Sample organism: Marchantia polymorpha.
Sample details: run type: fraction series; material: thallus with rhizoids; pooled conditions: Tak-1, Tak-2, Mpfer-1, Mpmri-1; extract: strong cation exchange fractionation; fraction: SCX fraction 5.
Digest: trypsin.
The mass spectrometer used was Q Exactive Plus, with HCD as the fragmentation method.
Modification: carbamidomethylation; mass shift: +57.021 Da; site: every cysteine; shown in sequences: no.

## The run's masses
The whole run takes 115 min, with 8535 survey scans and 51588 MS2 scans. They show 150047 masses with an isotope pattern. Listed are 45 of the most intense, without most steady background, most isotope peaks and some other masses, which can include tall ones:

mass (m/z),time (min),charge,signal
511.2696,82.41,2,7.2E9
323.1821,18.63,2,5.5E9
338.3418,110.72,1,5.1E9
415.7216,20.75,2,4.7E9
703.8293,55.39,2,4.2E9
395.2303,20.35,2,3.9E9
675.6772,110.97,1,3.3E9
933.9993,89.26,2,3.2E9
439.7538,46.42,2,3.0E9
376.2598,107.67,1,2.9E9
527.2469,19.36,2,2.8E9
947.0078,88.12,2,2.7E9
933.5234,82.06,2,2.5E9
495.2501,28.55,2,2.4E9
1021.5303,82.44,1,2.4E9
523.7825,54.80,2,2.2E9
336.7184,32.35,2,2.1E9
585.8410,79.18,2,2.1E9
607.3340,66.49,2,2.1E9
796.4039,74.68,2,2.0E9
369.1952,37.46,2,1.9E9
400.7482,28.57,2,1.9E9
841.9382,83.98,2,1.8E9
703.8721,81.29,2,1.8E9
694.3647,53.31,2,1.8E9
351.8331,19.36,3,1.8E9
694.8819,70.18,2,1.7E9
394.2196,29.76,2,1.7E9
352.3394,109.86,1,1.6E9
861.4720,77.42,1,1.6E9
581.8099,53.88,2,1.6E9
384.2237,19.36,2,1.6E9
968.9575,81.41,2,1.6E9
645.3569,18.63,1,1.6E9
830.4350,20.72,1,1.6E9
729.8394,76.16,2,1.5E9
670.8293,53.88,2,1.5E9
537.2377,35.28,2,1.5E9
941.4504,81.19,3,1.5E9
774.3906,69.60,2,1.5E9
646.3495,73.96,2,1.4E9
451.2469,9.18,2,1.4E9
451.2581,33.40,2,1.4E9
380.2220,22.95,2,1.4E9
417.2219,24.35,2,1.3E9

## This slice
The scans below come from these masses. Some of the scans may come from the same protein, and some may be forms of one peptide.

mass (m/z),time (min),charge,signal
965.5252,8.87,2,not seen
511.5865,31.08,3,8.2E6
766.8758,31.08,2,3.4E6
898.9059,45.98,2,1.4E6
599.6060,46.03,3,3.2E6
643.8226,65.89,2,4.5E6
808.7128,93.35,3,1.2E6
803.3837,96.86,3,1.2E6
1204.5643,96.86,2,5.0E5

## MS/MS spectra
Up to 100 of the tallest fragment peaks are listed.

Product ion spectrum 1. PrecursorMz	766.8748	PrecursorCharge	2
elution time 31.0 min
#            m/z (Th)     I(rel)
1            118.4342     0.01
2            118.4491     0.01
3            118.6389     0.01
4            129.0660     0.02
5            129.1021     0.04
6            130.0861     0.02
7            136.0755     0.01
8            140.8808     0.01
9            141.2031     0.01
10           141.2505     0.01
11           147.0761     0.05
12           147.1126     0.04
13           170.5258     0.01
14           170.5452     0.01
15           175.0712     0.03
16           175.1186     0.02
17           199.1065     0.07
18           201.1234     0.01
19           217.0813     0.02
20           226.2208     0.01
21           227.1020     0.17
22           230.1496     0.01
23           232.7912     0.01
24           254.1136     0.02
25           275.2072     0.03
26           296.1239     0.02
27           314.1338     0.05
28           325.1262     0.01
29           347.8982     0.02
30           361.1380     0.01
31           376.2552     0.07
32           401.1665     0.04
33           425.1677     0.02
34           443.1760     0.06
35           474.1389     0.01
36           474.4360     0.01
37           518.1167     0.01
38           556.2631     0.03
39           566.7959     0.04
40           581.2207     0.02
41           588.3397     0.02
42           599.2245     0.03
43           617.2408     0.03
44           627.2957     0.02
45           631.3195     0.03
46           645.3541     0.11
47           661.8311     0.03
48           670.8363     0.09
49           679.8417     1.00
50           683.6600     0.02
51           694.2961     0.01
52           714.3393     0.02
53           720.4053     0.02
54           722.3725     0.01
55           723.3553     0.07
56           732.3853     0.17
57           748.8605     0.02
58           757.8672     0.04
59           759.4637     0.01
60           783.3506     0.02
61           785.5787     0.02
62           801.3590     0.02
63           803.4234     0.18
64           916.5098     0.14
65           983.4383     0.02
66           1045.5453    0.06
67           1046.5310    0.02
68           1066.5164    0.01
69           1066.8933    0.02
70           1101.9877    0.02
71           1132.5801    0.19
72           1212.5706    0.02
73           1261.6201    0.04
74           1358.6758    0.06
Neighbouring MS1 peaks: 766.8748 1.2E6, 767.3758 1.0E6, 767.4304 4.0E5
Matches: {"SSPESELASGPDTKK": "very high"}
From: Protein kinase domain-containing protein (Mp_7g09940, A0AAF6BXX8)
Peak annotations: y(13)^2+ = 679.8417, y(11) = 1132.5801, y(8) = 803.4234, y(7) = 732.3853, internal PE = 227.1020, y(9) = 916.5098, y(6) = 645.3541, y(13)-H2O^2+ = 670.8363, y(14)^2+ = 723.3553, y(3) = 376.2552, internal PE-CO = 199.1065, internal PESE = 443.1760, y(10) = 1045.5453, y(13) = 1358.6758, internal SPE = 314.1338, a(2) = 147.0761, y(1)-H2O = 129.1021, b(4) = 401.1665, prec-H2O^2+ = 757.8672, y(1) = 147.1126, y(12) = 1261.6201, y(11)^2+ = 566.7959, b(2) = 175.0712, y(12)^2+ = 631.3195, y(2) = 275.2072, internal PESEL = 556.2631, b(6) = 617.2408, b(6)-H2O = 599.2245, y(1)-NH3 = 130.0861, internal PESELA = 627.2957, internal SPE-H2O = 296.1239, b(3)-H2O = 254.1136, y(5) = 588.3397, b(8)-H2O = 783.3506, b(8) = 801.3590, internal ES = 217.0813, internal TK = 230.1496

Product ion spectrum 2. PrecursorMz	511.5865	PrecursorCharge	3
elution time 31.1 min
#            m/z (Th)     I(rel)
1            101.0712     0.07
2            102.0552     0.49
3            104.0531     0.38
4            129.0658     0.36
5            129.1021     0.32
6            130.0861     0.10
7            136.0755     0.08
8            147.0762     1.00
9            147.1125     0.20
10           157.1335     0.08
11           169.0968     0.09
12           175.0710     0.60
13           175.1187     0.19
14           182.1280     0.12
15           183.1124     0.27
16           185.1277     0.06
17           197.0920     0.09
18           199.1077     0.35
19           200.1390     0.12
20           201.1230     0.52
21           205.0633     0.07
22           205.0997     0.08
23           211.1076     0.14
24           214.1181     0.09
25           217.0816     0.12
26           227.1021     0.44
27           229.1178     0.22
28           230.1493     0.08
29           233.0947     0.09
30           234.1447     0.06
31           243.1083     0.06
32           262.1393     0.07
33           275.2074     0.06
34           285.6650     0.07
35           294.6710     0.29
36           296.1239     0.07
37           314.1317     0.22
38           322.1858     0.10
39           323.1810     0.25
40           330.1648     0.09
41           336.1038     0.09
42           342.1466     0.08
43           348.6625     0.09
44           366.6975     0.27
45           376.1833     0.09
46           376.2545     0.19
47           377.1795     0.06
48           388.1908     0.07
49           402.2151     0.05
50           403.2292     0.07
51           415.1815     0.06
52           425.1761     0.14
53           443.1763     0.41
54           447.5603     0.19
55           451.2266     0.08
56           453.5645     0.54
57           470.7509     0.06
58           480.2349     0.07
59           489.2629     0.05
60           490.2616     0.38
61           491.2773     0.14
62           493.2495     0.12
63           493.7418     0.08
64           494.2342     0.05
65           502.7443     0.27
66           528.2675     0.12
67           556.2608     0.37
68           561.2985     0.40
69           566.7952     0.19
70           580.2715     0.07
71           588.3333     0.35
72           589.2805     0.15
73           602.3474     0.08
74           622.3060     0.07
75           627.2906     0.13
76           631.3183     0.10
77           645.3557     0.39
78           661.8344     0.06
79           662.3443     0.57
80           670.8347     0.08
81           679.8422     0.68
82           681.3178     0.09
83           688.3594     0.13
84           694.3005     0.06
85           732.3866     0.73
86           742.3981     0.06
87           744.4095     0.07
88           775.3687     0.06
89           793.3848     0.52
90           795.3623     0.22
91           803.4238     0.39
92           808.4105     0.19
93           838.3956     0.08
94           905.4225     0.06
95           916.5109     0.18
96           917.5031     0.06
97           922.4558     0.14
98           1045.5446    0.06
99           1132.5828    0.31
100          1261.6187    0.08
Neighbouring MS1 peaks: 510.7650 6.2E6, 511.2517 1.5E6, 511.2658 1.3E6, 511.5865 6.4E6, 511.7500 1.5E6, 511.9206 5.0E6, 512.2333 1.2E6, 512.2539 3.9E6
The same neutral mass as scan 1, at another charge and at about the same time. The peaks in common include scan 1's y(8), y(9), y(10), y(11), y(11)^2+, y(12), y(12)^2+ and y(13)^2+.
Matches: {"SSPESELASGPDTKK": "very high"}
From: Protein kinase domain-containing protein (Mp_7g09940, A0AAF6BXX8)
Peak annotations: a(2) = 147.0762, y(7) = 732.3866, y(13)^2+ = 679.8422, b(2) = 175.0710, y(13)^3+ = 453.5645, imm. E = 102.0552, internal PESE = 443.1763, y(6) = 645.3557, y(8) = 803.4238, internal PESEL = 556.2608, y(5) = 588.3333, y(1)-H2O = 129.1021, y(11) = 1132.5828, y(5)^2+ = 294.6710, y(7)^2+ = 366.6975, y(6)^2+ = 323.1810, internal SPE = 314.1317, y(1) = 147.1125, y(3) = 376.2545, y(11)^2+ = 566.7952, y(9) = 916.5109, y(4) = 491.2773, y(12)^2+ = 631.3183, y(1)-NH3 = 130.0861, internal SEL = 330.1648, y(12) = 1261.6187, y(13)-H2O^2+ = 670.8347, y(12)-H2O^2+ = 622.3060, y(5)-H2O^2+ = 285.6650, internal SPE-H2O = 296.1239, y(2) = 275.2074, y(10) = 1045.5446, y(8)^2+ = 402.2151

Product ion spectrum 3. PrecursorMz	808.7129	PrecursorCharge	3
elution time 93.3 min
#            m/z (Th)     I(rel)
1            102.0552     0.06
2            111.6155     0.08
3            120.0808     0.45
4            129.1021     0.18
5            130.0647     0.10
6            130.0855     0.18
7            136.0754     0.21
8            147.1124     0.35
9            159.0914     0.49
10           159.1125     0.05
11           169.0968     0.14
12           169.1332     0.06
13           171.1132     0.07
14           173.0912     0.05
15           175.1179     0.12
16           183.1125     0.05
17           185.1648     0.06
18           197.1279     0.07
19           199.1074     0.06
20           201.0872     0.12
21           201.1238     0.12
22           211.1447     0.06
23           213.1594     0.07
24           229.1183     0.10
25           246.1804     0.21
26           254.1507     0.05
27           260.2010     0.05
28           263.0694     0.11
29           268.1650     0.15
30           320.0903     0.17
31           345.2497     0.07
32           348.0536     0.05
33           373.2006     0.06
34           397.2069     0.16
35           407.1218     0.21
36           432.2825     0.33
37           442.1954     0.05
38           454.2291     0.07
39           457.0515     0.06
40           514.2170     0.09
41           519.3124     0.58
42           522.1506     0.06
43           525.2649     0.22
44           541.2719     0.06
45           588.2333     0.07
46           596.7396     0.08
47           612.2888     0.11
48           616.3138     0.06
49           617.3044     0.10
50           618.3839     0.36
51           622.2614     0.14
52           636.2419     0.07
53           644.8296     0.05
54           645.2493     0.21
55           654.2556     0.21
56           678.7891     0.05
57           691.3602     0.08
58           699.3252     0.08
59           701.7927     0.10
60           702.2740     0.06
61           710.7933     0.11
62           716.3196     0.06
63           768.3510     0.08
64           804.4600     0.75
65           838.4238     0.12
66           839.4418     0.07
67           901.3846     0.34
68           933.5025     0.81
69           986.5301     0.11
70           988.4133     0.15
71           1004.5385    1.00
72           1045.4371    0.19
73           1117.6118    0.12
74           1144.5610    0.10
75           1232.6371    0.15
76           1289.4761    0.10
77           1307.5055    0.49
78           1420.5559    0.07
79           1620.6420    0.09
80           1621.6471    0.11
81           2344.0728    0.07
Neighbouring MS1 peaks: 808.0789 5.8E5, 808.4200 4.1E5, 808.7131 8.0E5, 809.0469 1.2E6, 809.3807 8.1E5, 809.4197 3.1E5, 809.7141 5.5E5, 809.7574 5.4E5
Matches: {"APVEQSSSDSGM(ox)DLAEWVSSVVK": "high"}
From: Protein kinase domain-containing protein (Mp_7g09940, A0AAF6BXX8)
Peak annotations: y(9) = 1004.5385, y(8) = 933.5025, y(7) = 804.4600, y(5) = 519.3124, imm. W = 159.0914, b(13) = 1307.5055, y(6) = 618.3839, y(1) = 147.1124, b(9) = 901.3846, y(4) = 432.2825, b(5) = 525.2649, y(2) = 246.1804, internal DSGM(ox) = 407.1218, b(11) = 1045.4371, y(1)-H2O = 129.1021, y(1)-NH3 = 130.0855, internal GM(ox)D = 320.0903, b(4) = 397.2069, y(11) = 1232.6371, b(3) = 268.1650, b(10) = 988.4133, b(2) = 169.0968, internal VE-CO = 201.1238, y(10) = 1117.6118, internal AE = 201.0872, b(16) M+1 = 1621.6471, y(9)-H2O = 986.5301, b(6) = 612.2888, internal M(ox)D = 263.0694, internal VE = 229.1183, b(13)-H2O = 1289.4761, b(16) = 1620.6420, b(7) = 699.3252, b(8)-H2O = 768.3510, y(3) = 345.2497, internal PVEQ = 454.2291, internal PV = 197.1279, imm. E = 102.0552, internal PV-CO = 169.1332, internal AE-CO = 173.0912

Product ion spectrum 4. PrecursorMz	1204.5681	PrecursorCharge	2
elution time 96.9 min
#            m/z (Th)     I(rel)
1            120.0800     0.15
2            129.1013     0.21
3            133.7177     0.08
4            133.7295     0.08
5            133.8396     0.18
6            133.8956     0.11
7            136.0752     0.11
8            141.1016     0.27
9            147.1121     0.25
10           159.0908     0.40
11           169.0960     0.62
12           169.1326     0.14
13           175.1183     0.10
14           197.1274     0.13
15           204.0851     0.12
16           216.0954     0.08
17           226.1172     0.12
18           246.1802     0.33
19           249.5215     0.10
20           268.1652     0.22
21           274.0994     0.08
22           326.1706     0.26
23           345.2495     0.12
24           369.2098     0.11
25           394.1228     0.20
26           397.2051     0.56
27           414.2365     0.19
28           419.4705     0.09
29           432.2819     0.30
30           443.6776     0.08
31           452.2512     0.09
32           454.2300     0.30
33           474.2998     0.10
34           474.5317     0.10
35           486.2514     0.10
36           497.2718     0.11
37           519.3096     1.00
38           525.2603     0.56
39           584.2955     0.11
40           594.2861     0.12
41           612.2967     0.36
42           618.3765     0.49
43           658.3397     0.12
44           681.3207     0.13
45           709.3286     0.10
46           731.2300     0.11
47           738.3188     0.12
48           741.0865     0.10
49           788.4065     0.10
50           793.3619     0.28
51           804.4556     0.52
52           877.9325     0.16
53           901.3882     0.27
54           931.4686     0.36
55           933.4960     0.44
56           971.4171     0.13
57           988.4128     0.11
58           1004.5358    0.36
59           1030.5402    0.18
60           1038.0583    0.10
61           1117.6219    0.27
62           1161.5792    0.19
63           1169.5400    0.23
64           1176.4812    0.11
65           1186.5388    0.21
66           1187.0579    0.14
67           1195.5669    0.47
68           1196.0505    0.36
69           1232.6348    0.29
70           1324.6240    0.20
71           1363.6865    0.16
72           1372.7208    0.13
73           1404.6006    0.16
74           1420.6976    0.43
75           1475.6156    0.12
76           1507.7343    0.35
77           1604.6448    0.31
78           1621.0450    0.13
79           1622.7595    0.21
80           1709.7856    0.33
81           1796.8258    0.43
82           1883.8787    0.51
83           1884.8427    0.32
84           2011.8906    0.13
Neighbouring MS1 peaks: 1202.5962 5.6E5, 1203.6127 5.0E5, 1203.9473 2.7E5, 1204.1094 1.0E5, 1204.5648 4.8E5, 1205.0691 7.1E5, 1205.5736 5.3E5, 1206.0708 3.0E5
Compared with scan 3, the neutral mass is about 16.00 Da lighter. The peaks in common include scan 3's y(4), y(5), y(6), y(7), y(8), y(9), y(10) and y(11). Moved by the same mass: scan 3's b(16) to 1604.6448.
Matches: {"APVEQSSSDSGMDLAEWVSSVVK": "very high"}
From: Protein kinase domain-containing protein (Mp_7g09940, A0AAF6BXX8)
Peak annotations: y(5) = 519.3096, b(2) = 169.0960, b(5) = 525.2603, b(4) = 397.2051, y(7) = 804.4556, y(18) = 1883.8787, y(6) = 618.3765, prec-H2O^2+ = 1195.5669, y(8) = 933.4960, y(17) = 1796.8258, y(13) = 1420.6976, imm. W = 159.0908, b(6) = 612.2967, prec-NH3^2+ = 1196.0505, y(9) = 1004.5358, y(14) = 1507.7343, y(16) = 1709.7856, y(2) = 246.1802, b(16) = 1604.6448, internal PVEQ = 454.2300, y(4) = 432.2819, y(11) = 1232.6348, y(10) = 1117.6219, b(9) = 901.3882, a(2) = 141.1016, internal PVE = 326.1706, y(1) = 147.1121, b(3) = 268.1652, y(15) = 1622.7595, y(1)-H2O = 129.1013, b(14) = 1404.6006, y(12) = 1363.6865, internal PV-CO = 169.1326, internal PV = 197.1274, y(19) = 2011.8906, b(7)-H2O = 681.3207, y(3) = 345.2495, b(6)-H2O = 594.2861, b(15) = 1475.6156, b(10) = 988.4128, a(6) = 584.2955, a(5) = 497.2718, a(4) = 369.2098, b(12) = 1176.4812, internal QS = 216.0954

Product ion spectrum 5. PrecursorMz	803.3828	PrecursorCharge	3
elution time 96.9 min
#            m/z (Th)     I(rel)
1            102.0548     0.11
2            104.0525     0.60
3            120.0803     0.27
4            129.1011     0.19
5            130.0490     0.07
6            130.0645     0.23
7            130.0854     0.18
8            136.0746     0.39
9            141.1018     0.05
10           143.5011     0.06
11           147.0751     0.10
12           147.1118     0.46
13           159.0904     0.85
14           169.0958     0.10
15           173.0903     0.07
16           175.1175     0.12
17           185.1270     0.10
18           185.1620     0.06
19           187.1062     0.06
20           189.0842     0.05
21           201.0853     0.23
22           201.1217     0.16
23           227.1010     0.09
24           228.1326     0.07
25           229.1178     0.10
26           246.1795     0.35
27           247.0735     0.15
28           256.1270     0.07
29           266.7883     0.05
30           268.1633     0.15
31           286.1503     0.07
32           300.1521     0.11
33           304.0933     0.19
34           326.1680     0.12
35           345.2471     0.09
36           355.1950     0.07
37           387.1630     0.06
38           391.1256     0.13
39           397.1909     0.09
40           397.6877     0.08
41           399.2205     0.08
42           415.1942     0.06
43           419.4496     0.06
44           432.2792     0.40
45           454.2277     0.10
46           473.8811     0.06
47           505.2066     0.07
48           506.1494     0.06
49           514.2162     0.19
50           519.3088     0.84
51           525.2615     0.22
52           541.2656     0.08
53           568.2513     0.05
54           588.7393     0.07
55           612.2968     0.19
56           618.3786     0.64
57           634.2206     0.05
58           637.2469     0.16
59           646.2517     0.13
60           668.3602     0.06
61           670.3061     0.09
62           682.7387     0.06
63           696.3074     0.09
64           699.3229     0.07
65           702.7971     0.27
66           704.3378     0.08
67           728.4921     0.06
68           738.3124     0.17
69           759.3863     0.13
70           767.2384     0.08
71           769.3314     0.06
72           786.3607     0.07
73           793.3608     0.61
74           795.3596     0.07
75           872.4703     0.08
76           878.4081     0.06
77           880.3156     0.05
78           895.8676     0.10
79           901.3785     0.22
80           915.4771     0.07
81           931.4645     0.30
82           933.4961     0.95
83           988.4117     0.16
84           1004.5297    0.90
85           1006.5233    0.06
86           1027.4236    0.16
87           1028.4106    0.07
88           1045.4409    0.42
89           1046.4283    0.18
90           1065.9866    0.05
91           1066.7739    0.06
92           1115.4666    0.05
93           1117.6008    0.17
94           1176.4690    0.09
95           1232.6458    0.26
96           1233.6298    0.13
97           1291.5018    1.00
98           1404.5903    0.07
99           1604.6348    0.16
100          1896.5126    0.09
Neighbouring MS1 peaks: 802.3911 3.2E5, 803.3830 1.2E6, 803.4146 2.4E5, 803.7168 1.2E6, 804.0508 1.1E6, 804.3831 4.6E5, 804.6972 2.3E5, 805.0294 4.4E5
The same neutral mass as scan 4, at another charge and at about the same time. The peaks in common include scan 4's y(2), y(3), y(4), y(5), y(6), y(8), y(9) and y(11).
Matches: {"APVEQSSSDSGMDLAEWVSSVVK": "moderate", "PAVEQSSSDSGMDLAEWVSSVVK": "very low"}
The peaks leave doubt about the order of one residue pair.
From: Protein kinase domain-containing protein (Mp_7g09940, A0AAF6BXX8), if the peptide is right
Peak annotations (best match): b(13) = 1291.5018, y(8) = 933.4961, y(9) = 1004.5297, imm. W = 159.0904, y(5) = 519.3088, y(6) = 618.3786, imm. M = 104.0525, y(1) = 147.1118, b(11) = 1045.4409, y(4) = 432.2792, y(2) = 246.1795, y(11) = 1232.6458, internal AE = 201.0853, b(5) = 525.2615, b(9) = 901.3785, internal GMD = 304.0933, b(6) = 612.2968, y(1)-H2O = 129.1011, y(1)-NH3 = 130.0854, b(10) = 988.4117, internal VE-CO = 201.1217, b(11)-H2O = 1027.4236, b(3) = 268.1633, internal MD = 247.0735, internal DSGM = 391.1256, internal PVE = 326.1680, internal DLA = 300.1521, imm. E = 102.0548, b(2) = 169.0958, internal LA = 185.1270, internal PVEQ = 454.2277, internal VE = 229.1178, y(3) = 345.2471, b(12) = 1176.4690, internal WV = 286.1503, b(8) = 786.3607, b(11)-NH3 = 1028.4106, b(14) = 1404.5903, b(7) = 699.3229, internal AE-CO = 173.0903, y(8)-H2O = 915.4771, internal VS = 187.1062, internal EWV = 415.1942, b(8)-NH3 = 769.3314, internal AEW = 387.1630, a(2) = 141.1018

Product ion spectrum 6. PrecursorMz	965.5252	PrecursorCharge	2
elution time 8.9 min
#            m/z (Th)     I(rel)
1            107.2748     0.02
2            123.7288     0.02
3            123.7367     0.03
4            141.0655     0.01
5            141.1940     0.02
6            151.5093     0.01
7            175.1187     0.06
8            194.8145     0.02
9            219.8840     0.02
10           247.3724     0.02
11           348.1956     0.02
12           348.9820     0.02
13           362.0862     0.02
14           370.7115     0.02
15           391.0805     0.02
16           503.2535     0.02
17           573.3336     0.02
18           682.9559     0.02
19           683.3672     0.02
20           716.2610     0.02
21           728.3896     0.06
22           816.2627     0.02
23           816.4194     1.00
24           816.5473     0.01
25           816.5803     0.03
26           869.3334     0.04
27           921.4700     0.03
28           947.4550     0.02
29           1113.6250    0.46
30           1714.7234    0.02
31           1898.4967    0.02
Matches: no peptide assigned

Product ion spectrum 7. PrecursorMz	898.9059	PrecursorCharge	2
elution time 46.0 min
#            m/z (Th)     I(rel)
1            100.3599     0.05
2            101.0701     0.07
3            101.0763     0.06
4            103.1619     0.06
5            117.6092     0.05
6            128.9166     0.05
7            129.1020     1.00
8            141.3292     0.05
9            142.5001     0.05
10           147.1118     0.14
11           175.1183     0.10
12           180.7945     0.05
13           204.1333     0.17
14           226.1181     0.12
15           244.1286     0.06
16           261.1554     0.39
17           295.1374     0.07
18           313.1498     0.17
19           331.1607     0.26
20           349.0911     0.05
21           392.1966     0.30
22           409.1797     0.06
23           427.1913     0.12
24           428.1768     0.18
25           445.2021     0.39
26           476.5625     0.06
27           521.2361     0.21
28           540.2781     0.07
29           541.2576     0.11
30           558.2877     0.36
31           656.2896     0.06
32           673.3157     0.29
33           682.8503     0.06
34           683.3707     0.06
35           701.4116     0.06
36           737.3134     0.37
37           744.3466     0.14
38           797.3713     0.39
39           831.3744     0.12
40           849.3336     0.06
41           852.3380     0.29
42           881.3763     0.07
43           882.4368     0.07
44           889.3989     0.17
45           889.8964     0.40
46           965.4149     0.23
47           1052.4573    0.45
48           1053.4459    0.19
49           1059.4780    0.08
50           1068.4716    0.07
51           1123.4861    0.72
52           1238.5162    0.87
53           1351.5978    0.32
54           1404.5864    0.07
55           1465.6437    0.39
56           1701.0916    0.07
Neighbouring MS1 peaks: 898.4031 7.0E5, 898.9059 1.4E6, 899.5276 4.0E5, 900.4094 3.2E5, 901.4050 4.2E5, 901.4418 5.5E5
Matches: {"SDKNLDASLDSEEMGGK with an M+1 precursor": "very high"}
From: Protein kinase domain-containing protein (Mp_7g09940, A0AAF6BXX8)
Peak annotations: y(1)-H2O = 129.1020, y(12) = 1238.5162, y(11) = 1123.4861, y(10) = 1052.4573, prec-NH3^2+ = 889.8964, y(14) = 1465.6437, y(3) = 261.1554, y(15)^2+ = 797.3713, b(4) = 445.2021, y(7) = 737.3134, b(5) = 558.2877, y(13) = 1351.5978, y(4) = 392.1966, b(6) = 673.3157, y(8) = 852.3380, b(3) = 331.1607, y(9) = 965.4149, y(5) = 521.2361, b(4)-NH3 = 428.1768, b(3)-H2O = 313.1498, prec-H2O^2+ = 889.3989, y(2) = 204.1333, y(1) = 147.1118, b(7) = 744.3466, b(4)-H2O = 427.1913, b(8) = 831.3744, b(5)-NH3 = 541.2576, b(10) = 1059.4780, b(13) = 1404.5864, b(5)-H2O = 540.2781, b(6)-NH3 = 656.2896, y(3)-NH3 = 244.1286

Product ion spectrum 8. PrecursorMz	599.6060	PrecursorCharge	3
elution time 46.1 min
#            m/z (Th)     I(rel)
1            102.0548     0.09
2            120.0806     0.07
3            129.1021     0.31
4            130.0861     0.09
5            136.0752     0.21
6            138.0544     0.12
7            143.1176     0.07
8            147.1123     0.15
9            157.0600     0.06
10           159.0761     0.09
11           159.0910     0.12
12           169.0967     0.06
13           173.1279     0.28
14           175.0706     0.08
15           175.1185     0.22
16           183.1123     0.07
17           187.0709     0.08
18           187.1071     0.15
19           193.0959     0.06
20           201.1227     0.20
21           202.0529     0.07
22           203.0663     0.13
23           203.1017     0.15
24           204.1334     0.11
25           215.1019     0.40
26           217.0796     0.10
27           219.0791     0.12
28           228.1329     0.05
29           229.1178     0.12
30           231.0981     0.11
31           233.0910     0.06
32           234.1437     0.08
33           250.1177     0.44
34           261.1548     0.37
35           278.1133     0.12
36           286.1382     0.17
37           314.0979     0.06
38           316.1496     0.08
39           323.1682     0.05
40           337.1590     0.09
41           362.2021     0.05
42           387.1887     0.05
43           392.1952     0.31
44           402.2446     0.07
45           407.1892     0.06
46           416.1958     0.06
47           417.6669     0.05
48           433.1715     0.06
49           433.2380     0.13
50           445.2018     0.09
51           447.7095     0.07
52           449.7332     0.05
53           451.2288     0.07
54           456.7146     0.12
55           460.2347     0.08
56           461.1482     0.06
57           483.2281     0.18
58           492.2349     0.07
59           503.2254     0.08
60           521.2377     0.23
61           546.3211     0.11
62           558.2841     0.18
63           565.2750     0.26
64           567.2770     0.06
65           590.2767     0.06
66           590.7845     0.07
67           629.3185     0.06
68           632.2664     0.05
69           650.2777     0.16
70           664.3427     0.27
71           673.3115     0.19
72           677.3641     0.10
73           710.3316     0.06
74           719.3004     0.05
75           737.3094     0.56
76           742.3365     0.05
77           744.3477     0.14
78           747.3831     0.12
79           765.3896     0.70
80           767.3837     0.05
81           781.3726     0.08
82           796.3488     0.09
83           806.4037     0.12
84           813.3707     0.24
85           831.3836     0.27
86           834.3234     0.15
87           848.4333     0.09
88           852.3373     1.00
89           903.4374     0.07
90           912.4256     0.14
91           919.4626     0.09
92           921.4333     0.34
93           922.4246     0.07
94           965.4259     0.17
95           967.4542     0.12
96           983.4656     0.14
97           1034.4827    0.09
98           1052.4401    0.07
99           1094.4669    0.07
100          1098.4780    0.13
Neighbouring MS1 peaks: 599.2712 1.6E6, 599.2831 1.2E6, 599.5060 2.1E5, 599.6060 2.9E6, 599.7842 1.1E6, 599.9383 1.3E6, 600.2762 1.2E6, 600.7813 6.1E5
Matches: {"SDKNLDASLDSEEMGGK with an M+1 precursor": "very high"}
From: Protein kinase domain-containing protein (Mp_7g09940, A0AAF6BXX8)
Peak annotations: y(8) = 852.3373, y(7) = 737.3094, y(3) = 261.1548, y(4) = 392.1952, y(1)-H2O = 129.1021, b(8) = 831.3836, b(8)-H2O = 813.3707, y(5) = 521.2377, b(6) = 673.3115, b(5) = 558.2841, y(9) = 965.4259, y(6) = 650.2777, y(8)-H2O = 834.3234, y(2)-NH3 = 187.1071, y(1) = 147.1123, b(7) = 744.3477, b(2) = 203.0663, y(2) = 204.1334, imm. E = 102.0548, b(6)^2+ = 337.1590, b(4) = 445.2018, y(1)-NH3 = 130.0861, a(2) = 175.0706, internal SLD = 316.1496, y(5)-H2O = 503.2254, y(10) = 1052.4401, internal DSEE = 461.1482, b(8)^2+ = 416.1958, b(8)-H2O^2+ = 407.1892, y(7)-H2O = 719.3004, y(6)-H2O = 632.2664, internal LDAS = 387.1887, y(8)-H2O^2+ = 417.6669

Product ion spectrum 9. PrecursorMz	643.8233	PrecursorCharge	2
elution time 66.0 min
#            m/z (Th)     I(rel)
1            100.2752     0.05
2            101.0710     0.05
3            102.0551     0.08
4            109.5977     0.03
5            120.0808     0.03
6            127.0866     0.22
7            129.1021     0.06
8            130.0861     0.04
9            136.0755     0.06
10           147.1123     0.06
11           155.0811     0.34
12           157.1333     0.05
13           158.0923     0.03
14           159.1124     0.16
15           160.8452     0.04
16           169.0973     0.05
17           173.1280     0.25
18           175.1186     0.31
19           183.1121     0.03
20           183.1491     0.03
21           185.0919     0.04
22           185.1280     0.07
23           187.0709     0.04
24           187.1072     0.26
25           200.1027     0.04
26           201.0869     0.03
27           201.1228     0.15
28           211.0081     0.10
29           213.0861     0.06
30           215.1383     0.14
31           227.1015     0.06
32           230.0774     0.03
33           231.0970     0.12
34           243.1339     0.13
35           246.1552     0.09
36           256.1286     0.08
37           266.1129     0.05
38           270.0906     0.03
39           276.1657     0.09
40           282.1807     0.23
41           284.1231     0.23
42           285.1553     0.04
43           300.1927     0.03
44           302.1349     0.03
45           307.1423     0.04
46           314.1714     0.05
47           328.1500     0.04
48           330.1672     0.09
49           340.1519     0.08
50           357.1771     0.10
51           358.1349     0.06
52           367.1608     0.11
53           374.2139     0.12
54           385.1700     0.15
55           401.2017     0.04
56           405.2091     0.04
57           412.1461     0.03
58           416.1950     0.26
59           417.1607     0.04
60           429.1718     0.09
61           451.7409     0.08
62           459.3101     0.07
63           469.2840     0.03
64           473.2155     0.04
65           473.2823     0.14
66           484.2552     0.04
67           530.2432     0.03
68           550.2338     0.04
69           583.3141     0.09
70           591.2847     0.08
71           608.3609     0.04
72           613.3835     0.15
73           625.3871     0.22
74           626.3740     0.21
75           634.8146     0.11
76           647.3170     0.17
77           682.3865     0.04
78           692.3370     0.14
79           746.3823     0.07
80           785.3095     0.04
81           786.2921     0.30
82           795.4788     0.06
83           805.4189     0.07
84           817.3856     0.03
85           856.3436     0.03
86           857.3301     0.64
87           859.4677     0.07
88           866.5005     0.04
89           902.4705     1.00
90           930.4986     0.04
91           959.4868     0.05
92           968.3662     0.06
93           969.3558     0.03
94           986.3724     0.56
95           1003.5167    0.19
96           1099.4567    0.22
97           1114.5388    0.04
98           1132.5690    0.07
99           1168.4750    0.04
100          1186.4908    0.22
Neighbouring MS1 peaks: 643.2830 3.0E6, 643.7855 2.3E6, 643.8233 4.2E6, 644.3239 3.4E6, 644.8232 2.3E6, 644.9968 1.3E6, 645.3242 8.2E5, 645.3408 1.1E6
Matches: {"GPETPLTWETR": "very high"}
From: Protein kinase domain-containing protein (Mp_7g09940, A0AAF6BXX8)
Peak annotations: y(7) = 902.4705, b(2) = 155.0811, y(1) = 175.1186, b(3) = 284.1231, a(2) = 127.0866, y(8) = 1003.5167, b(4) = 385.1700, y(5) = 692.3370, prec-H2O^2+ = 634.8146, b(4)-H2O = 367.1608, a(4) = 357.1771, y(2) = 276.1657, a(3) = 256.1286, imm. E = 102.0551, y(4) = 591.2847, y(7)^2+ = 451.7409, y(6) = 805.4189, y(9) = 1132.5690, b(3)-H2O = 266.1129, internal PET = 328.1500, y(9)-H2O = 1114.5388, y(3) = 405.2091, y(1)-NH3 = 158.0923

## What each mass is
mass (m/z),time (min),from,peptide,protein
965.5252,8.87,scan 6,unknown,-
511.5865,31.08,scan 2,SSPESELASGPDTKK,Protein kinase domain-containing protein (A0AAF6BXX8)
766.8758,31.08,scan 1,SSPESELASGPDTKK,Protein kinase domain-containing protein (A0AAF6BXX8)
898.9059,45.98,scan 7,SDKNLDASLDSEEMGGK with an M+1 precursor,Protein kinase domain-containing protein (A0AAF6BXX8)
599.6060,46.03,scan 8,SDKNLDASLDSEEMGGK with an M+1 precursor,Protein kinase domain-containing protein (A0AAF6BXX8)
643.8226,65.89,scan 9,GPETPLTWETR,Protein kinase domain-containing protein (A0AAF6BXX8)
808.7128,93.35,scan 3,APVEQSSSDSGM(ox)DLAEWVSSVVK,Protein kinase domain-containing protein (A0AAF6BXX8)
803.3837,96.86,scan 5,APVEQSSSDSGMDLAEWVSSVVK (uncertain),"Protein kinase domain-containing protein (A0AAF6BXX8), if the peptide is right"
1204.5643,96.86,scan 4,APVEQSSSDSGMDLAEWVSSVVK,Protein kinase domain-containing protein (A0AAF6BXX8)

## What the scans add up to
- Scans 1, 2, 3, 4, 7, 8 and 9: 4 peptides of Protein kinase domain-containing protein (Mp_7g09940, A0AAF6BXX8). These scans cover residues 534-550, 657-667, 765-787 and 848-862 of its 862 residues. Scan 5 may belong here too.